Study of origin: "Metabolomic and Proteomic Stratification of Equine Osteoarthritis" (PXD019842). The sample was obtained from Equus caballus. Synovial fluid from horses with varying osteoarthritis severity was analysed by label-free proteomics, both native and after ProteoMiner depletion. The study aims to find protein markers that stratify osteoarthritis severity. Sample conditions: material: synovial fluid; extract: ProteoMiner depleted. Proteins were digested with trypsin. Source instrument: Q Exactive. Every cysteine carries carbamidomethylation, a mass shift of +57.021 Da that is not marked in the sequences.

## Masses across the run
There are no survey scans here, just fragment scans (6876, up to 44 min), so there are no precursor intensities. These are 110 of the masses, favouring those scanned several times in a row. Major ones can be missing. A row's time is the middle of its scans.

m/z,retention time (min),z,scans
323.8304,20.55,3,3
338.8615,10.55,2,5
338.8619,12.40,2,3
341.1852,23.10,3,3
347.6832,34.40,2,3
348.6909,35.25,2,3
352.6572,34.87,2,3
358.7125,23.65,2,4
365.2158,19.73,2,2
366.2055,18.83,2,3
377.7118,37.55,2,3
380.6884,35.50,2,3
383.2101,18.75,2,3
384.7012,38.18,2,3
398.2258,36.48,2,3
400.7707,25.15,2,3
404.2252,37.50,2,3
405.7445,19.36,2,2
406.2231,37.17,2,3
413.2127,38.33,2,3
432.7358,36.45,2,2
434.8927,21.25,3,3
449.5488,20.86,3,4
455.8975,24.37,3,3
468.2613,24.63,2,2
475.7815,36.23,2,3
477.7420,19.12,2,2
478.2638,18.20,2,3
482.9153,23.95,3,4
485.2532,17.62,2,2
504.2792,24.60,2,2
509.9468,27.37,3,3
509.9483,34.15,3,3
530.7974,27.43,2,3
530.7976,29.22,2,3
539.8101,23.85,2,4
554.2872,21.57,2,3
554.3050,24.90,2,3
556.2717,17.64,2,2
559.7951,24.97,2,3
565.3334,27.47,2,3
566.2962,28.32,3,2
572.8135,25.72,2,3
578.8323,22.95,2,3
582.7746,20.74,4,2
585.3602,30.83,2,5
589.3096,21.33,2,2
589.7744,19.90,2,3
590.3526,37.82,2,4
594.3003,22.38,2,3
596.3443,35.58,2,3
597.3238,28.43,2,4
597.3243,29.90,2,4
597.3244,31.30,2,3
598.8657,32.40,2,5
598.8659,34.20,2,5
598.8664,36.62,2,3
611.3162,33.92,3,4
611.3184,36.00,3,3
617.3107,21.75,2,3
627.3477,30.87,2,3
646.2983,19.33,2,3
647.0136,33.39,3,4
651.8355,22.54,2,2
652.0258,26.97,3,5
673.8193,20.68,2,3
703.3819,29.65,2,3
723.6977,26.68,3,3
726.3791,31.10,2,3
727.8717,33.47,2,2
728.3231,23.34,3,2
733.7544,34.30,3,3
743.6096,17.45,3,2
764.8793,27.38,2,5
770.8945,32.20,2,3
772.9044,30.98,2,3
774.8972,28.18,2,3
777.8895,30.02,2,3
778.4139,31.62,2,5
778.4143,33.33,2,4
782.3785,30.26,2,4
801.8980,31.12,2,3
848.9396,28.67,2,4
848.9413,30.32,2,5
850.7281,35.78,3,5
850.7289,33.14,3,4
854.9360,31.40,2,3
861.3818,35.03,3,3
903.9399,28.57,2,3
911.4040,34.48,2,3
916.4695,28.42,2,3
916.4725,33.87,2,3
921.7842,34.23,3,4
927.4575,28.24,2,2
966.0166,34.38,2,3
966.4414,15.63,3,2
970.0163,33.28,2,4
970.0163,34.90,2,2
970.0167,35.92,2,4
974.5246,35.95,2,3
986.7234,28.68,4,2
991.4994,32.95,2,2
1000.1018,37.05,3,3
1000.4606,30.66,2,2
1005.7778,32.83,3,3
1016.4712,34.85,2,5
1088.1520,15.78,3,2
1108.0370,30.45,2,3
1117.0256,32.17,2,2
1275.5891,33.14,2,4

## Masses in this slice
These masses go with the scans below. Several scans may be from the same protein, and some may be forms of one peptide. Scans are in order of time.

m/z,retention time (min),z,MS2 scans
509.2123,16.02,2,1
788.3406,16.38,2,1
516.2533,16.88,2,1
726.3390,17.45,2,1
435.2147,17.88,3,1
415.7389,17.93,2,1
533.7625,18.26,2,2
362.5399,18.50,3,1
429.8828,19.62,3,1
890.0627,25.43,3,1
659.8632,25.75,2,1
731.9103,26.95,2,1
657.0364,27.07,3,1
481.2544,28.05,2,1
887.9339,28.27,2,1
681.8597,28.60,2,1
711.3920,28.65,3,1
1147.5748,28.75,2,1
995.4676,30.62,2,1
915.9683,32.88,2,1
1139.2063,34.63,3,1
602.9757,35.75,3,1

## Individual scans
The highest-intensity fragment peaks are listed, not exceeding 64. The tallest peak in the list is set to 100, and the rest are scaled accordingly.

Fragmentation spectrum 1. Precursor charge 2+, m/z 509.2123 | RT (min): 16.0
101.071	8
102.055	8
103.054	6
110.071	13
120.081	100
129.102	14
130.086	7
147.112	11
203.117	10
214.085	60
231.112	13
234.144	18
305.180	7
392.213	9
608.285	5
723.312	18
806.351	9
Fragment matches:
147.112 y1
234.144 y2
305.180 y3
392.213 y4
608.285 y6
723.312 y7
129.102 y1-H2O
130.086 y1-NH3
806.351 y8-CH4SO
231.112 b2-CH4SO
102.055 E immonium
120.081 F immonium
Rank 1: FM(ox)DSESASK
Confidence: 0.99
Protein: IQ motif containing GTPase activating protein 2 (IQGAP2, F6V6L8)

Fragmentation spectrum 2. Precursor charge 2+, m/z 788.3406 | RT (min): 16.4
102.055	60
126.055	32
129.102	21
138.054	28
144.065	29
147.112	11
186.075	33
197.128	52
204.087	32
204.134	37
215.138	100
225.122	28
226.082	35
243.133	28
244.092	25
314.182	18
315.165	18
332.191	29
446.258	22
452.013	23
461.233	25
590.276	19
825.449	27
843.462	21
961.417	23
Fragment matches:
147.112 y1
204.134 y2
332.191 y3
461.233 y4
590.276 y5
961.417 y8
243.133 b2
129.102 y1-H2O
314.182 y3-H2O
315.165 y3-NH3
225.122 b2-H2O
102.055 a1
215.138 a2
226.082 internal EN-H2O
244.092 internal EN
Rank 1: ELENEENQEEQGK
Confidence: 0.99
Protein: Family with sequence similarity 114 member A1 (FAM114A1, A0A9L0SXF6)

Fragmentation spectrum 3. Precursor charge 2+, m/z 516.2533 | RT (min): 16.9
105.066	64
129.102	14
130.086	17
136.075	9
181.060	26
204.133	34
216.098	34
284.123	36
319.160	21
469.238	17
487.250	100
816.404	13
Fragment matches:
204.133 y2
319.160 y3
487.250 y5
816.404 y8
216.098 b2
129.102 y1-H2O
130.086 y1-NH3
469.238 y5-H2O
284.123 internal PAD
Rank 1: SQDTIPADGK
Confidence: 0.90
Protein: Calpastatin (CAST, A0A3Q2LD09)

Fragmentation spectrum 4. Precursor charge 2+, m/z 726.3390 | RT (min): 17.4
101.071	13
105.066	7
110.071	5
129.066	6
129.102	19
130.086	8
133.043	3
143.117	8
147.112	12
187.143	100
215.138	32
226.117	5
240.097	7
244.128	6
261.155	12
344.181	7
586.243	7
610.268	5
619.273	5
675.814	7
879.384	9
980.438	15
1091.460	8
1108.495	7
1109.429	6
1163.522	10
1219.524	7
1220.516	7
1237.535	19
Fragment matches:
147.112 y1
261.155 y2
586.243 y5
879.384 y8
980.438 y9
1108.495 y10
1237.535 y11
619.273 y11++
675.814 y12++
215.138 b2
344.181 b3
129.102 y1-H2O
130.086 y1-NH3
244.128 y2-NH3
1091.460 y10-NH3
1219.524 y11-H2O
1220.516 y11-NH3
610.268 y11-H2O++
187.143 a2
101.071 Q immonium
110.071 H immonium
Rank 1: TLEQTGHVSSENK with a sodium ion in place of a proton (+21.982 Da); the site is not settled
Confidence: 0.90
Protein: IQ motif containing GTPase activating protein 2 (IQGAP2, F6V6L8)

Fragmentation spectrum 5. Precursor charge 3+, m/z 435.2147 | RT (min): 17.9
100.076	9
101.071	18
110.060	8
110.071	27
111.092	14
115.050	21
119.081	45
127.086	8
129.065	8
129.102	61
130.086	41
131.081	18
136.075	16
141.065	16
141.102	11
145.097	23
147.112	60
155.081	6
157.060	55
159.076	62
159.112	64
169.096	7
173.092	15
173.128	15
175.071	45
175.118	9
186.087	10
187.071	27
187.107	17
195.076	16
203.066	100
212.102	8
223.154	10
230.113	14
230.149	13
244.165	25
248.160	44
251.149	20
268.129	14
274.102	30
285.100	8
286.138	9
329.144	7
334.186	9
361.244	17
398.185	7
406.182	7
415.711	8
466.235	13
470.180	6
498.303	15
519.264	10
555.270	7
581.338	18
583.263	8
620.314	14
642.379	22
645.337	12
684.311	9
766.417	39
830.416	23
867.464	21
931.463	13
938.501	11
Fragment matches:
147.112 y1
248.160 y2
361.244 y3
498.303 y4
645.337 y5
830.416 y7
415.711 y7++
931.463 y8
466.235 y8++
187.107 b2
129.102 y1-H2O
130.086 y1-NH3
230.149 y2-H2O
581.338 y5-CH4SO
766.417 y7-CH4SO
867.464 y8-CH4SO
938.501 y9-CH4SO
169.096 b2-H2O
159.112 a2
212.102 internal ATG-H2O
230.113 internal ATG
274.102 internal SDA
398.185 internal M(ox)HL
470.180 internal GQM(ox)H
101.071 Q immonium
110.071 H immonium
Rank 1: VSDATGQM(ox)HLTK
Confidence: 0.99
Protein: Macrophage-capping protein (CAPG, A0A3Q2H7R9)

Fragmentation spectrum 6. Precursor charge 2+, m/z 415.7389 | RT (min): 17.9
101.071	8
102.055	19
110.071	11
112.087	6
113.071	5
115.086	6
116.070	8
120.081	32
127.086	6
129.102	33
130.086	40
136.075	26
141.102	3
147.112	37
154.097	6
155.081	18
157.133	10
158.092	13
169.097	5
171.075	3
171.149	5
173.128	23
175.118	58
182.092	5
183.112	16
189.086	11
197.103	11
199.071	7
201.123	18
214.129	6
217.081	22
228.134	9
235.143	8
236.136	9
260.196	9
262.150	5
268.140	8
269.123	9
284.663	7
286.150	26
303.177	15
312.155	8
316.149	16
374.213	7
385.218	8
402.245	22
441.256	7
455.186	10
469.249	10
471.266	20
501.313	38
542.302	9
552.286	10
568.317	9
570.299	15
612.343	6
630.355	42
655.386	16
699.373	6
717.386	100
Fragment matches:
175.118 y1
303.177 y2
402.245 y3
501.313 y4
630.355 y5
717.386 y6
201.123 b2
158.092 y1-NH3
286.150 y2-NH3
385.218 y3-NH3
612.343 y5-H2O
699.373 y6-H2O
183.112 b2-H2O
312.155 b3-H2O
173.128 a2
189.086 internal SE-CO
199.071 internal SE-H2O
217.081 internal SE
228.134 internal VQ
316.149 internal SEV
101.071 Q immonium
102.055 E immonium
112.087 R-NH3 immonium
Rank 1: ISEVVQR
Confidence: 0.99
Protein: Aldehyde dehydrogenase (ALDH3A1, A0A9L0RRF2)

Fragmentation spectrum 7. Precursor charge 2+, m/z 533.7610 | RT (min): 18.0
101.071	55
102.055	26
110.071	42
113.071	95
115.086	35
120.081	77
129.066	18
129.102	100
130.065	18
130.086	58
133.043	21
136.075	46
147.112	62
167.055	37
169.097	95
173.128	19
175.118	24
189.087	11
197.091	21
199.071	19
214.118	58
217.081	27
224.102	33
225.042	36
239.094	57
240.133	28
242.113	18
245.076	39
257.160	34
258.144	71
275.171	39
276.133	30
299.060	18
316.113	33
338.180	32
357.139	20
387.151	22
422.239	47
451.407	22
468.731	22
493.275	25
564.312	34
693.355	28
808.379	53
Fragment matches: no ion series assigned
Rank 1: no reliable match
A peptide near this m/z would explain some peaks: RTDEAAFQK, charge 2, m/z 533.27; its peaks: y1 147.112, y2 275.171, y3 422.239, y4 493.275, y5 564.312, y6 693.355, y7 808.379

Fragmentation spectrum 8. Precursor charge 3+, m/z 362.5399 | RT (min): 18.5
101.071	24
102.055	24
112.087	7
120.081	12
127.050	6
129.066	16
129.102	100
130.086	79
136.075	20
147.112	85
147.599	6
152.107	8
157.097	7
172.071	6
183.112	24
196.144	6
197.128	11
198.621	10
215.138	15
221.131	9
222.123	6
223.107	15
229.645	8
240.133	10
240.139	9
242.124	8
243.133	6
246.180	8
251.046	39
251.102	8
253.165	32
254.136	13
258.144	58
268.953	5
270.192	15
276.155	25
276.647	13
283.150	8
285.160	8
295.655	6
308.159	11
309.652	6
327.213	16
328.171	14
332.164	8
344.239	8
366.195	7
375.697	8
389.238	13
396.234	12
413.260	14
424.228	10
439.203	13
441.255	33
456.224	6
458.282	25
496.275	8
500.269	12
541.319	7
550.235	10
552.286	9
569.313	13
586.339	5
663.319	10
Fragment matches:
147.112 y1
276.155 y2
389.238 y3
270.192 b2
327.213 b3
441.255 b4
221.131 b4++
569.313 b5
285.160 b5++
129.102 y1-H2O
130.086 y1-NH3
258.144 y2-H2O
500.269 y4-NH3
253.165 b2-NH3
424.228 b4-NH3
552.286 b5-NH3
276.647 b5-NH3++
413.260 a4
541.319 a5
172.071 internal GN
215.138 internal LE-CO
243.133 internal LE
328.171 internal RGN
101.071 Q immonium
102.055 E immonium
112.087 R-NH3 immonium
Rank 1: IRGNQQLEK
Confidence: 0.99
Protein: IQ motif containing GTPase activating protein 2 (IQGAP2, F6V6L8)

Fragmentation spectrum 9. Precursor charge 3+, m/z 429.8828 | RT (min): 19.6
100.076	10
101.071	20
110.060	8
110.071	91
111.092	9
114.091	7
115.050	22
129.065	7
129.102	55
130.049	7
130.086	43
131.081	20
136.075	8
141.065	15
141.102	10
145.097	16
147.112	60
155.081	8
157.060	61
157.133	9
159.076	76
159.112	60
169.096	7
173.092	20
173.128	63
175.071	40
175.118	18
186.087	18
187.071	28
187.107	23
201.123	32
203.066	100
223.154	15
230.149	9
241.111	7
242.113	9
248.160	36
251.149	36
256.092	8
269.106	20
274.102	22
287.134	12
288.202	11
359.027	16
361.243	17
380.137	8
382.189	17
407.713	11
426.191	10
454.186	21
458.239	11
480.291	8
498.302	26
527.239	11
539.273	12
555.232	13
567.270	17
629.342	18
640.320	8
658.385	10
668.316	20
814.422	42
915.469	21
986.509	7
Compared with scan 5, this peptide measures about 16.00 Da lighter. The peaks in common include that scan's b2, y1, y2, y3 and y4. Moved by the same mass, divided by the ion's charge: scan 5's y5 to 629.342, y7 to 814.422, y7++ to 407.713, y8 to 915.469, y8++ to 458.239.
Fragment matches:
147.112 y1
248.160 y2
361.243 y3
498.302 y4
629.342 y5
814.422 y7
407.713 y7++
915.469 y8
458.239 y8++
986.509 y9
187.107 b2
129.102 y1-H2O
130.086 y1-NH3
230.149 y2-H2O
480.291 y4-H2O
169.096 b2-H2O
159.112 a2
256.092 internal SDA-H2O
274.102 internal SDA
287.134 internal TGQ
382.189 internal MHL
454.186 internal GQMH
101.071 Q immonium
110.071 H immonium
Rank 1: VSDATGQMHLTK
Confidence: 0.99
Protein: Macrophage-capping protein (CAPG, A0A3Q2H7R9)

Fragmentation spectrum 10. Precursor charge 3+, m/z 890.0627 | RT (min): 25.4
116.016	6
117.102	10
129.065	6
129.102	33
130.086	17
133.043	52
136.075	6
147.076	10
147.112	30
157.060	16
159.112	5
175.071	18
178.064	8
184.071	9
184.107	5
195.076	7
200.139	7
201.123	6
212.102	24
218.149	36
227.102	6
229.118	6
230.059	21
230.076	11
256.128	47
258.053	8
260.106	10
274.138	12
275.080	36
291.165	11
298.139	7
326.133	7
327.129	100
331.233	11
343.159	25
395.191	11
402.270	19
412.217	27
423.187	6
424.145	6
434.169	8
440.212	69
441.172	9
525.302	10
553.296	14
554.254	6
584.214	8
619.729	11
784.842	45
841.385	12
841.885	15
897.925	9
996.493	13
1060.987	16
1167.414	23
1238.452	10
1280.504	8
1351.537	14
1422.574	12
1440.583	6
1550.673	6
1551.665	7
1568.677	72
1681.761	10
Fragment matches:
147.112 y1
218.149 y2
331.233 y3
402.270 y4
996.493 y8
1568.677 y13
784.842 y13++
1681.761 y14
841.385 y14++
897.925 y15++
1060.987 y18++
175.071 b2
274.138 b3
434.169 b4
129.102 y1-H2O
130.086 y1-NH3
200.139 y2-H2O
201.123 y2-NH3
1550.673 y13-H2O
1551.665 y13-NH3
157.060 b2-H2O
256.128 b3-H2O
147.076 a2
327.129 internal PND
343.159 internal NDI
440.212 internal PNDI
441.172 internal NPND
553.296 internal PNDII
133.043 C(cam) immonium
136.075 Y immonium
841.885 y14++ iso1
Rank 1: SSVCNPNDIIPECADRCYDALAK
Confidence: 0.99
Protein: IQ motif containing GTPase activating protein 2 (IQGAP2, F6V6L8)

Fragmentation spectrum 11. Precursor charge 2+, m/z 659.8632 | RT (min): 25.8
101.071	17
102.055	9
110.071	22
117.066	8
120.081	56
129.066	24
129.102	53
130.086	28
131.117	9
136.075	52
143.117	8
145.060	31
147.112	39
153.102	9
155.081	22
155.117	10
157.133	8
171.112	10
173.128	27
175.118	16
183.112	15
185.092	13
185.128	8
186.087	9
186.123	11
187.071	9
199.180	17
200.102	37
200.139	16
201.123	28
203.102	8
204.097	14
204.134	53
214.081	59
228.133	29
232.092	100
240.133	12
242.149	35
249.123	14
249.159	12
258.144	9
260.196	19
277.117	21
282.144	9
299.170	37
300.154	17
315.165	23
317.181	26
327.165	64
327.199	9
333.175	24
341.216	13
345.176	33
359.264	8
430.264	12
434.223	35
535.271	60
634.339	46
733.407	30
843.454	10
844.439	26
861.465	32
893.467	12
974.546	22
Fragment matches:
147.112 y1
204.134 y2
333.175 y3
434.223 y4
535.271 y5
634.339 y6
733.407 y7
861.465 y8
974.546 y9
145.060 b2
232.092 b3
345.176 b4
129.102 y1-H2O
130.086 y1-NH3
186.123 y2-H2O
315.165 y3-H2O
843.454 y8-H2O
844.439 y8-NH3
214.081 b3-H2O
327.165 b4-H2O
117.066 a2
204.097 a3
317.181 a4
173.128 internal SL-CO
183.112 internal SL-H2O
185.092 internal TT-H2O
187.071 internal EG
200.139 internal QV-CO
201.123 internal SL
203.102 internal TT
228.133 internal QV
240.133 internal GSL-H2O
242.149 internal IQ
258.144 internal GSL
327.199 internal QVV
341.216 internal IQV
101.071 Q immonium
102.055 E immonium
Rank 1: SGSLIQVVTTEGK
Confidence: 0.99
Protein: Dihydropteridine reductase (QDPR, F7DL71)

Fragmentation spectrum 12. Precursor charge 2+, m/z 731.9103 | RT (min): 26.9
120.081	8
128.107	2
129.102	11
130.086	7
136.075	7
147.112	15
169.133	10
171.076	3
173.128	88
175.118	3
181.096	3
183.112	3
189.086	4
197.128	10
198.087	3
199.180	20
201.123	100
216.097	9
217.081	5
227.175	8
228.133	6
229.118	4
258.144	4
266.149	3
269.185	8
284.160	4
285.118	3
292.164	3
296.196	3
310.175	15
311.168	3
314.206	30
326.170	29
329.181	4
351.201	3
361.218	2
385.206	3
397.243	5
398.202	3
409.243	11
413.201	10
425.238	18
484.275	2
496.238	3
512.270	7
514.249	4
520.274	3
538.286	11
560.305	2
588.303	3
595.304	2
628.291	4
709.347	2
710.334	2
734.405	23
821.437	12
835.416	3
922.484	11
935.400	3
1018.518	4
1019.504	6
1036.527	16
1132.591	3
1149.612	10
Fragment matches:
147.112 y1
310.175 y2
409.243 y3
538.286 y4
734.405 y6
821.437 y7
922.484 y8
1036.527 y9
1149.612 y10
201.123 b2
314.206 b3
129.102 y1-H2O
130.086 y1-NH3
292.164 y2-H2O
520.274 y4-H2O
1018.518 y9-H2O
1019.504 y9-NH3
1132.591 y10-NH3
183.112 b2-H2O
296.196 b3-H2O
173.128 a2
169.133 internal PV-CO
171.076 internal TS-H2O
189.086 internal TS
197.128 internal PV
198.087 internal NT-H2O
199.180 internal LI-CO
216.097 internal NT
227.175 internal LI
228.133 internal IN
229.118 internal VE
266.149 internal SPV-H2O
284.160 internal SPV
311.168 internal INT-H2O
326.170 internal PVE
329.181 internal INT
385.206 internal TSPV
413.201 internal SPVE
425.238 internal PVEV
588.303 internal PVEVY
136.075 Y immonium
Rank 1: SLIINTSPVEVYK
Confidence: 0.99
Protein: IQ motif containing GTPase activating protein 2 (IQGAP2, F6V6L8)

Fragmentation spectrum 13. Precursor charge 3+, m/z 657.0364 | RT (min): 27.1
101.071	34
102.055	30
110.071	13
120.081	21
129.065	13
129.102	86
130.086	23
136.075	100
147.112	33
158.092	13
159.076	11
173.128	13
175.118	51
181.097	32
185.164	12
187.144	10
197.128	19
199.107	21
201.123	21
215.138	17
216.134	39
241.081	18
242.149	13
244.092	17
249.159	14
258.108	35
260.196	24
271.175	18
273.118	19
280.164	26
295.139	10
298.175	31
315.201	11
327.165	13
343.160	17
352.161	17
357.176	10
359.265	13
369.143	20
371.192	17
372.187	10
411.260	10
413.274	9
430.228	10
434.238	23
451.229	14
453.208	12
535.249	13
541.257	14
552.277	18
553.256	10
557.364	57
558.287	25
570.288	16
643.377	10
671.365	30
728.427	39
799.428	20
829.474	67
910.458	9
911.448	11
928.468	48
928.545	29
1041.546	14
Fragment matches:
147.112 y1
260.196 y2
359.265 y3
557.364 y5
728.427 y7
829.474 y8
928.545 y9
216.134 b2
315.201 b3
430.228 b4
558.287 b5
671.365 b6
799.428 b7
928.468 b8
1041.546 b9
129.102 y1-H2O
130.086 y1-NH3
199.107 b2-NH3
298.175 b3-NH3
541.257 b5-NH3
910.458 b8-H2O
911.448 b8-NH3
643.377 a6
273.118 internal TGN
343.160 internal VDQ
357.176 internal DQI
371.192 internal IQE
372.187 internal VTGN
411.260 internal PTVI
101.071 Q immonium
102.055 E immonium
Rank 1: SKVDQIQEIVTGNPTVIK
Confidence: 0.99
Protein: Ras GTPase-activating-like protein IQGAP1 (IQGAP1, A0A3Q2HXB2)

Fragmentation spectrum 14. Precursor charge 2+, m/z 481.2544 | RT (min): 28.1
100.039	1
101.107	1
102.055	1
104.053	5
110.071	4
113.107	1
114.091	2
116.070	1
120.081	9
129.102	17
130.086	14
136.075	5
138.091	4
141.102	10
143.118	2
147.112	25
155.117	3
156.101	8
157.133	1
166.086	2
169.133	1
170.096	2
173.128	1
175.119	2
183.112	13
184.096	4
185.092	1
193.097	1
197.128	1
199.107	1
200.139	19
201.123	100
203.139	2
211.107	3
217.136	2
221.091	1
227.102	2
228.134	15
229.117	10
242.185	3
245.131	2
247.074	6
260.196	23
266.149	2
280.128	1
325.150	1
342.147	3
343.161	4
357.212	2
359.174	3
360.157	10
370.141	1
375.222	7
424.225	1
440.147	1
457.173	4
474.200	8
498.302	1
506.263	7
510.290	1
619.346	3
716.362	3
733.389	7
Fragment matches:
147.112 y1
260.196 y2
375.222 y3
506.263 y4
619.346 y5
733.389 y6
229.117 b2
343.161 b3
129.102 y1-H2O
130.086 y1-NH3
242.185 y2-H2O
357.212 y3-H2O
716.362 y6-NH3
211.107 b2-H2O
325.150 b3-H2O
201.123 a2
200.139 internal LN-CO
217.136 internal LM-CO
228.134 internal LN
245.131 internal LM
247.074 internal MD
359.174 internal NLM
360.157 internal LMD
474.200 internal NLMD
101.107 K immonium
104.053 M immonium
Rank 1: DLNLMDIK
Confidence: 0.98
Protein: Ras GTPase-activating-like protein IQGAP1 (IQGAP1, A0A3Q2HXB2)

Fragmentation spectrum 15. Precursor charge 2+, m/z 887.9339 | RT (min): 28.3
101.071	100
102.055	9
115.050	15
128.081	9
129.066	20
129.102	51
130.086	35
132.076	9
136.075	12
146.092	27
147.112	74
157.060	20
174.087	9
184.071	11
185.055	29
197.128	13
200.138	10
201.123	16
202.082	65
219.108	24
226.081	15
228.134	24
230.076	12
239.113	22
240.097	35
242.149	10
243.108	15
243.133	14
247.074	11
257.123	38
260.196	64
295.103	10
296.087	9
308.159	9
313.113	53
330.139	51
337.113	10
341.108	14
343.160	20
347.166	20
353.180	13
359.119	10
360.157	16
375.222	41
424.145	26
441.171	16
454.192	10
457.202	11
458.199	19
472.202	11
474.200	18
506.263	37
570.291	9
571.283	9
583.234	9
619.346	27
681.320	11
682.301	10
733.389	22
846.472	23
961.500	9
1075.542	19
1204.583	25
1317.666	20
Relative to scan 14, this peptide measures about 813.36 Da heavier. Shared peaks include scan 14's y1, y2, y3, y4, y5 and y6.
Fragment matches:
147.112 y1
260.196 y2
375.222 y3
506.263 y4
619.346 y5
733.389 y6
846.472 y7
961.500 y8
1075.542 y9
1204.583 y10
1317.666 y11
202.082 b2
330.139 b3
458.199 b4
571.283 b5
129.102 y1-H2O
130.086 y1-NH3
184.071 b2-H2O
185.055 b2-NH3
313.113 b3-NH3
441.171 b4-NH3
174.087 a2
200.138 internal LN-CO
228.134 internal LN
230.076 internal ND
242.149 internal QL
243.108 internal NQ
243.133 internal LE
247.074 internal MD
257.123 internal QQ
341.108 internal END-H2O
343.160 internal NDL
359.119 internal END
360.157 internal LMD
457.202 internal NDLN
472.202 internal LEND
474.200 internal NLMD
101.071 Q immonium
102.055 E immonium
Rank 1: SNQQLENDLNLMDIK
Confidence: 0.99
Protein: Ras GTPase-activating-like protein IQGAP1 (IQGAP1, A0A3Q2HXB2)

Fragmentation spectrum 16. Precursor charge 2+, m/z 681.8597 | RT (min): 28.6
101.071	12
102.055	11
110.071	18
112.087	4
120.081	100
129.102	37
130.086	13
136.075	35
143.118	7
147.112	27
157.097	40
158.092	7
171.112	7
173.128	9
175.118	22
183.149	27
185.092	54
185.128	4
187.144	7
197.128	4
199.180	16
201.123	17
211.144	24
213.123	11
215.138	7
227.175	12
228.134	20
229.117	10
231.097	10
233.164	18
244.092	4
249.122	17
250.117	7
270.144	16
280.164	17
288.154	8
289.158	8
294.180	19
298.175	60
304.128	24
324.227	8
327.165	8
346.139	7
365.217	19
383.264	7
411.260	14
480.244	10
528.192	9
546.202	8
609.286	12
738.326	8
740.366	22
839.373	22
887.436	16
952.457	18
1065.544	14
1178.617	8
Fragment matches:
147.112 y1
294.180 y2
365.217 y3
480.244 y4
609.286 y5
738.326 y6
839.373 y7
952.457 y8
1065.544 y9
1178.617 y10
185.092 b2
298.175 b3
411.260 b4
129.102 y1-H2O
130.086 y1-NH3
280.164 b3-H2O
157.097 a2
383.264 a4
183.149 internal PL-CO
187.144 internal IT-CO
197.128 internal IT-H2O
199.180 internal LL-CO
211.144 internal PL
215.138 internal IT
227.175 internal LL
231.097 internal TE
324.227 internal PLL
102.055 E immonium
120.081 F immonium
Rank 1: SPLLITEEDAFK
Confidence: 0.99
Protein: Switch-associated protein 70 (SWAP70, A0A9L0S1X4)

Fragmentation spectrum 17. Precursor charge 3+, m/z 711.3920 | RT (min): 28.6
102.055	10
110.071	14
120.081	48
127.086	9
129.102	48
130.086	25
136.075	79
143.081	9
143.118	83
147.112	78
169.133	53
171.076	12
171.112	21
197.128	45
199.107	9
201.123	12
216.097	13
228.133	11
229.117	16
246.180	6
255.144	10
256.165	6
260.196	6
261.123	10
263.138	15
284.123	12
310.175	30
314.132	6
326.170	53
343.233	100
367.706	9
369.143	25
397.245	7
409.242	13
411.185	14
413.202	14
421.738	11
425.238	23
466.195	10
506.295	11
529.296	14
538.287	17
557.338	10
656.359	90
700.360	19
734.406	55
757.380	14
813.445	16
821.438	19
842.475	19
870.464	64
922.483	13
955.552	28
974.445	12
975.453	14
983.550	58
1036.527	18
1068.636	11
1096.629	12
Compared with scan 12, the neutral mass is about 669.35 Da heavier. The peaks in common include scan 12's y1, y2, y3, y4, y6, y7, y8 and y9. Moved by the same mass: scan 12's b2 to 870.464 (b8 here), b3 to 983.550 (b9 here).
Fragment matches:
147.112 y1
310.175 y2
409.242 y3
538.287 y4
734.406 y6
367.706 y6++
821.438 y7
922.483 y8
1036.527 y9
171.112 b2
757.380 b7
870.464 b8
983.550 b9
1096.629 b10
656.359 b12++
129.102 y1-H2O
130.086 y1-NH3
143.118 a2
842.475 a8
955.552 a9
1068.636 a10
169.133 internal PV-CO
197.128 internal PV
201.123 internal SL
216.097 internal NT
228.133 internal IN
229.117 internal ID
263.138 internal VY
326.170 internal PVE
413.202 internal SPVE
425.238 internal PVEV
102.055 E immonium
136.075 Y immonium
Rank 1: GIIDDRSLIINTSPVEVYK
Confidence: 0.99
Protein: IQ motif containing GTPase activating protein 2 (IQGAP2, F6V6L8)

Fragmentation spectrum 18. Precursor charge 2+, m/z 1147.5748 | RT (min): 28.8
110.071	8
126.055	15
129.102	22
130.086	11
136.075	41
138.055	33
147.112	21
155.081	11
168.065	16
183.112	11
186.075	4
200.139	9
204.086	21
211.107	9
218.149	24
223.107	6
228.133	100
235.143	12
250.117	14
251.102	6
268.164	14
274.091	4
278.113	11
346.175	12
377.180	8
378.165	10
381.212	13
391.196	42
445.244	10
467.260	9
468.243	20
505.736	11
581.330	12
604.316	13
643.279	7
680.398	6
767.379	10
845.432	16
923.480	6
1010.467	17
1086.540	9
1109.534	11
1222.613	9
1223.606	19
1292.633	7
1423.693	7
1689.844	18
Fragment matches:
147.112 y1
218.149 y2
381.212 y3
468.243 y4
581.330 y5
680.398 y6
923.480 y8
1086.540 y9
1223.606 y10
1689.844 y15
845.432 y15++
228.133 b2
391.196 b3
129.102 y1-H2O
130.086 y1-NH3
211.107 b2-NH3
200.139 a2
155.081 internal PG
223.107 internal SY-CO
250.117 internal NY-CO
251.102 internal SY
268.164 internal PGL
278.113 internal NY
377.180 internal NYV
378.165 internal YVD
467.260 internal PGLAQ
604.316 internal PGLAQH
110.071 H immonium
136.075 Y immonium
Rank 1: INYVDPGLAQHYQDVLSYAK
Confidence: 0.99
Protein: IQ motif containing GTPase activating protein 2 (IQGAP2, F6V6L8)

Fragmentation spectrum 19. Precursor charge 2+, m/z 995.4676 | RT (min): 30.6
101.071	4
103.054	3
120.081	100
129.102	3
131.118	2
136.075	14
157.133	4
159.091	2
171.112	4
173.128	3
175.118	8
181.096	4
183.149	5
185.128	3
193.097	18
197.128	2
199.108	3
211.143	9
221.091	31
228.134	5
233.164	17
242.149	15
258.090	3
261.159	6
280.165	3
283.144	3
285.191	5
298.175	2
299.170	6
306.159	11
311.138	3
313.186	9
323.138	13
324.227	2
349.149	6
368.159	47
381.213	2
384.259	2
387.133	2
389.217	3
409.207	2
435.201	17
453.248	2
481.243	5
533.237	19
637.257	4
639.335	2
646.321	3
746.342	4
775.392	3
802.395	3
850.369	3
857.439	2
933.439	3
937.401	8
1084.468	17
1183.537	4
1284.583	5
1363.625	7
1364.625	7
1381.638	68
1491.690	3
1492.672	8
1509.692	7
Fragment matches:
175.118 y1
306.159 y2
435.201 y3
637.257 y5
850.369 y7
937.401 y8
1084.468 y9
1183.537 y10
1284.583 y11
1381.638 y12
1509.692 y13
221.091 b2
368.159 b3
481.243 b4
1363.625 y12-H2O
1491.690 y13-H2O
1492.672 y13-NH3
746.342 y13-H2O++
193.097 a2
453.248 a4
171.112 internal PT-CO
181.096 internal PT-H2O
199.108 internal PT
233.164 internal FI-CO
242.149 internal IQ
261.159 internal FI
280.165 internal PTV-H2O
283.144 internal YF-CO
298.175 internal PTV
311.138 internal YF
349.149 internal FSN
389.217 internal FIQ
646.321 internal PTVFSN
101.071 Q immonium
120.081 F immonium
136.075 Y immonium
1364.625 y12-H2O iso1
Rank 1: GYFIQPTVFSNVSDEMR
Confidence: 0.99
Protein: Aldehyde dehydrogenase 1A1 (ALDH1A1, P15437)

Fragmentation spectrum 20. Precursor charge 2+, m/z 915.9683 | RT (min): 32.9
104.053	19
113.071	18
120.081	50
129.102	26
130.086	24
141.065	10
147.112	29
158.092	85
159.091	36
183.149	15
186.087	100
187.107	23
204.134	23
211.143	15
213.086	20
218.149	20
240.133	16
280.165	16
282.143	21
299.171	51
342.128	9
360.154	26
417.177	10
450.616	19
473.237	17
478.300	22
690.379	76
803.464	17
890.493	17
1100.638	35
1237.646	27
Fragment matches:
147.112 y1
218.149 y2
478.300 y4
690.379 y6
803.464 y7
890.493 y8
1100.638 y10
186.087 b2
299.171 b3
129.102 y1-H2O
130.086 y1-NH3
282.143 b3-NH3
158.092 a2
183.149 internal PL-CO
211.143 internal PL
213.086 internal PD
342.128 internal DEP
360.154 internal PDF
417.177 internal IGMD
473.237 internal LPDF
104.053 M immonium
120.081 F immonium
Rank 1: NAIGMDEPLSLPDFLAK
Confidence: 0.99
Protein: Adenosine deaminase (ADA, A0A9L0SKI6)

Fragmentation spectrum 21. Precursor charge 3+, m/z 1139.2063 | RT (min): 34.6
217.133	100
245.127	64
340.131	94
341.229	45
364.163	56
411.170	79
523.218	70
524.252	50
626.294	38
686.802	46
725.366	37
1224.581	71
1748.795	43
Fragment matches:
364.163 y3
626.294 y5
725.366 y6
1224.581 y11
340.131 b3-H2O
411.170 b4-H2O
524.252 b5-H2O
217.133 internal PF-CO
245.127 internal PF
523.218 internal PFYD
Rank 1: EPMALQELDSSNGALLPFYDPDTSVVYVCGK
Confidence: 0.60
Protein: Coronin (CORO1B, F7CVF5), if the peptide is right

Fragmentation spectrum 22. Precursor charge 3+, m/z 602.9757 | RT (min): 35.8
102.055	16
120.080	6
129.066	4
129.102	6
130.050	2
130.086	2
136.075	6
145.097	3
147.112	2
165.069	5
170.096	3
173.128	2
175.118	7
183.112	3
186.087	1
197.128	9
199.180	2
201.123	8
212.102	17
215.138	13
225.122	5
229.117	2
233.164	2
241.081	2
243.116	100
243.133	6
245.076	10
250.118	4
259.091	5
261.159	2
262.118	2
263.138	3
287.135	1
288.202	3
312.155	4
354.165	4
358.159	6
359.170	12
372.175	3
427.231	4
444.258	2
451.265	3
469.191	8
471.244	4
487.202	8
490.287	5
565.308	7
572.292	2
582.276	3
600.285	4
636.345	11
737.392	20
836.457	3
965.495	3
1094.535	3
Fragment matches:
175.118 y1
288.202 y2
451.265 y3
565.308 y4
636.345 y5
737.392 y6
836.457 y7
965.495 y8
1094.535 y9
243.133 b2
372.175 b3
487.202 b4
600.285 b5
225.122 b2-H2O
354.165 b3-H2O
469.191 b4-H2O
582.276 b5-H2O
102.055 a1
215.138 a2
572.292 a5
287.135 internal TAN
358.159 internal IED
471.244 internal IEDI
136.075 Y immonium
Rank 1: EIEDIIEEVTANYIR
Confidence: 0.99
Protein: IQ motif containing GTPase activating protein 2 (IQGAP2, F6V6L8)

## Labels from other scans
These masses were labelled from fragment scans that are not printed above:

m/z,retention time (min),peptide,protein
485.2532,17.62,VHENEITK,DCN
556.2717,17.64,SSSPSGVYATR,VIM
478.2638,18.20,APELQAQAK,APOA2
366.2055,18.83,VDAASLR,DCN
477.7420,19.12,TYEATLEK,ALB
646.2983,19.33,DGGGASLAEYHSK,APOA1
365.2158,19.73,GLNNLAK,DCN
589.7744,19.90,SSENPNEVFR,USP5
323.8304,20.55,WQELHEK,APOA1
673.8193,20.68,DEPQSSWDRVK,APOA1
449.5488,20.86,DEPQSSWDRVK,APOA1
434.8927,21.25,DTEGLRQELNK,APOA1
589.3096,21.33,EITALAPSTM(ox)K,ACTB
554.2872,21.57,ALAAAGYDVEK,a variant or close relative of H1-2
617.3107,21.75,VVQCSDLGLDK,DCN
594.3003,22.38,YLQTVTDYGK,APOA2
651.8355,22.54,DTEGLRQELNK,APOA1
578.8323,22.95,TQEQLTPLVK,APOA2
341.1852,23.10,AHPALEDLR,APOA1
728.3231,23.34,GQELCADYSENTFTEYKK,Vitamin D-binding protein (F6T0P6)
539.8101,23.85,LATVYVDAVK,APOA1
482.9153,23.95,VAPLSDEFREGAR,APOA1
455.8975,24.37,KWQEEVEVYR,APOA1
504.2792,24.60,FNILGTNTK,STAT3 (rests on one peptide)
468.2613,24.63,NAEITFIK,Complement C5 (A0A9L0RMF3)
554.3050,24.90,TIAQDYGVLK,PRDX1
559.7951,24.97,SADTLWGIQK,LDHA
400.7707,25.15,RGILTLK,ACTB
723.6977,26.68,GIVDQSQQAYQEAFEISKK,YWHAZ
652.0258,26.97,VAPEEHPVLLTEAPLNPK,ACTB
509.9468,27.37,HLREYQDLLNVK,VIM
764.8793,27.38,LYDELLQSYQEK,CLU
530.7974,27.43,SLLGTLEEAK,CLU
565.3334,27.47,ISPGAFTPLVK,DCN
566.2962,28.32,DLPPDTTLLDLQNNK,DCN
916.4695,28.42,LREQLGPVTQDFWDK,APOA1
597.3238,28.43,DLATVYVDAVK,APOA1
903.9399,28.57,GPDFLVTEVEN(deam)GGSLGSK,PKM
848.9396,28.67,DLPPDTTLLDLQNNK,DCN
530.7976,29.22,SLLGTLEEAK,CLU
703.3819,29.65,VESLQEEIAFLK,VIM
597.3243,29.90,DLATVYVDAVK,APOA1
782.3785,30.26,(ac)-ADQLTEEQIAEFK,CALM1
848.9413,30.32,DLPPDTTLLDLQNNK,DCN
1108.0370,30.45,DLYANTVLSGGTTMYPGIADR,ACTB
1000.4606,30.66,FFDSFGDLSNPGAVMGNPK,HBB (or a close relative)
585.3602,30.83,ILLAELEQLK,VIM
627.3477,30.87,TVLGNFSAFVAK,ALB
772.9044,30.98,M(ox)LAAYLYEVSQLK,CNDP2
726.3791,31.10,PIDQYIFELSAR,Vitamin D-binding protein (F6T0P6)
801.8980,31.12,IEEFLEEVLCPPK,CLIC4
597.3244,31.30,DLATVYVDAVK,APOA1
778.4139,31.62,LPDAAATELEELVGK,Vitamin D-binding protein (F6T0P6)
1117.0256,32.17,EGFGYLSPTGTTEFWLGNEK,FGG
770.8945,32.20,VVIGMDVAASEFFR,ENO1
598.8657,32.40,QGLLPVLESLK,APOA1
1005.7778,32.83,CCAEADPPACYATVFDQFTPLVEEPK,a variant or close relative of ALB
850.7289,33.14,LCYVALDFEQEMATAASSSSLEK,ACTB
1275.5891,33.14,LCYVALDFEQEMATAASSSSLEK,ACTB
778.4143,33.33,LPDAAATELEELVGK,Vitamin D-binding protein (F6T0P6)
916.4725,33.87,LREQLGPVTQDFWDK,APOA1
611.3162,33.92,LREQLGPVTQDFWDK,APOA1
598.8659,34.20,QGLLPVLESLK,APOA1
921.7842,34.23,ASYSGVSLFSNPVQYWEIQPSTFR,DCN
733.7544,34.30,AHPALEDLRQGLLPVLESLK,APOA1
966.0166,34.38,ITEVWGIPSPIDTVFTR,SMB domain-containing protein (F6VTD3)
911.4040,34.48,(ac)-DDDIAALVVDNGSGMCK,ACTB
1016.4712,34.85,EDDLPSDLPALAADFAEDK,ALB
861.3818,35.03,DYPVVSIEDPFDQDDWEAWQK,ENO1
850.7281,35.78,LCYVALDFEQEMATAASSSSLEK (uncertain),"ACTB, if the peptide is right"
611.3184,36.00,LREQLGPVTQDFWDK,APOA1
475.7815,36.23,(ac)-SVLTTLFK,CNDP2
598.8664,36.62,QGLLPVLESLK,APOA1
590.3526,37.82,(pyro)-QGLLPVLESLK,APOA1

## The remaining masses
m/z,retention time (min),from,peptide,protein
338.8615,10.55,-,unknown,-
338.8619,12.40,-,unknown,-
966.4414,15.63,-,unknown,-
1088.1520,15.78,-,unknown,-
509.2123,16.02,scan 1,FM(ox)DSESASK,IQGAP2
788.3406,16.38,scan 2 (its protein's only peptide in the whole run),ELENEENQEEQGK,FAM114A1 (rests on one peptide)
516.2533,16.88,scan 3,SQDTIPADGK,CAST
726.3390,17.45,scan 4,"TLEQTGHVSSENK, carrying a sodium ion in place of a proton (+21.982 Da) at an undetermined site",IQGAP2
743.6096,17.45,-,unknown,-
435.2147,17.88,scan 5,VSDATGQM(ox)HLTK,CAPG
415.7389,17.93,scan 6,ISEVVQR,ALDH3A1
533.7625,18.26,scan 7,unknown,-
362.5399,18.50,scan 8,IRGNQQLEK,IQGAP2
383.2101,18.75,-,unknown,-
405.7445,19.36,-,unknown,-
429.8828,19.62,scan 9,VSDATGQMHLTK,CAPG
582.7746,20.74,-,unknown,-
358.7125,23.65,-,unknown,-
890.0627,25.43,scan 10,SSVCNPNDIIPECADRCYDALAK,IQGAP2
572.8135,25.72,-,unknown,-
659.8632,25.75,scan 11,SGSLIQVVTTEGK,QDPR
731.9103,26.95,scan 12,SLIINTSPVEVYK,IQGAP2
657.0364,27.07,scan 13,SKVDQIQEIVTGNPTVIK,IQGAP1
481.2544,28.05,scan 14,DLNLMDIK,IQGAP1
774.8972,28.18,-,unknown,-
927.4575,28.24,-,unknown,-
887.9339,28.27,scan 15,SNQQLENDLNLMDIK,IQGAP1
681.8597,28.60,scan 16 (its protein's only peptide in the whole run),SPLLITEEDAFK,SWAP70 (rests on one peptide)
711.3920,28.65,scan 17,GIIDDRSLIINTSPVEVYK,IQGAP2
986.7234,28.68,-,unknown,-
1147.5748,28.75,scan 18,INYVDPGLAQHYQDVLSYAK,IQGAP2
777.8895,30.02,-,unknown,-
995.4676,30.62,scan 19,GYFIQPTVFSNVSDEMR,ALDH1A1
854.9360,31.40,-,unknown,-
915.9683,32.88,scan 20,NAIGMDEPLSLPDFLAK,ADA
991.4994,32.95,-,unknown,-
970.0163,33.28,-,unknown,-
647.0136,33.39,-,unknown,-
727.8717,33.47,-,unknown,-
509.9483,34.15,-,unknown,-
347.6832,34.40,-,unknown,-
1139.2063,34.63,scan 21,EPMALQELDSSNGALLPFYDPDTSVVYVCGK (uncertain),"CORO1B, if the peptide is right"
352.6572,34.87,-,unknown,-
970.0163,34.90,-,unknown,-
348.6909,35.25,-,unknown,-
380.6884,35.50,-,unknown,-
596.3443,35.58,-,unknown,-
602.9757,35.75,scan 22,EIEDIIEEVTANYIR,IQGAP2
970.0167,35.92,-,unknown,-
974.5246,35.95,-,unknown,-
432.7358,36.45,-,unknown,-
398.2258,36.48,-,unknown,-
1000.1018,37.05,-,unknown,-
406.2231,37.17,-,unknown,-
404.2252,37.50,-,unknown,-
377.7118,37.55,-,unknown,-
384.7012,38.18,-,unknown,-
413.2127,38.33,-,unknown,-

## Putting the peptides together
- Scans 1, 4, 8, 10, 12, 17, 18 and 22: 8 peptides of IQ motif containing GTPase activating protein 2 (IQGAP2, F6V6L8). These scans cover residues 481-500, 504-512, 561-583, 638-652, 814-822, 990-1008 and 1379-1391 of its 1574 residues.
- Scans 13, 14 and 15: 3 peptides of Ras GTPase-activating-like protein IQGAP1 (IQGAP1, A0A3Q2HXB2). These scans cover residues 1094-1108 and 1228-1245 of its 1849 residues.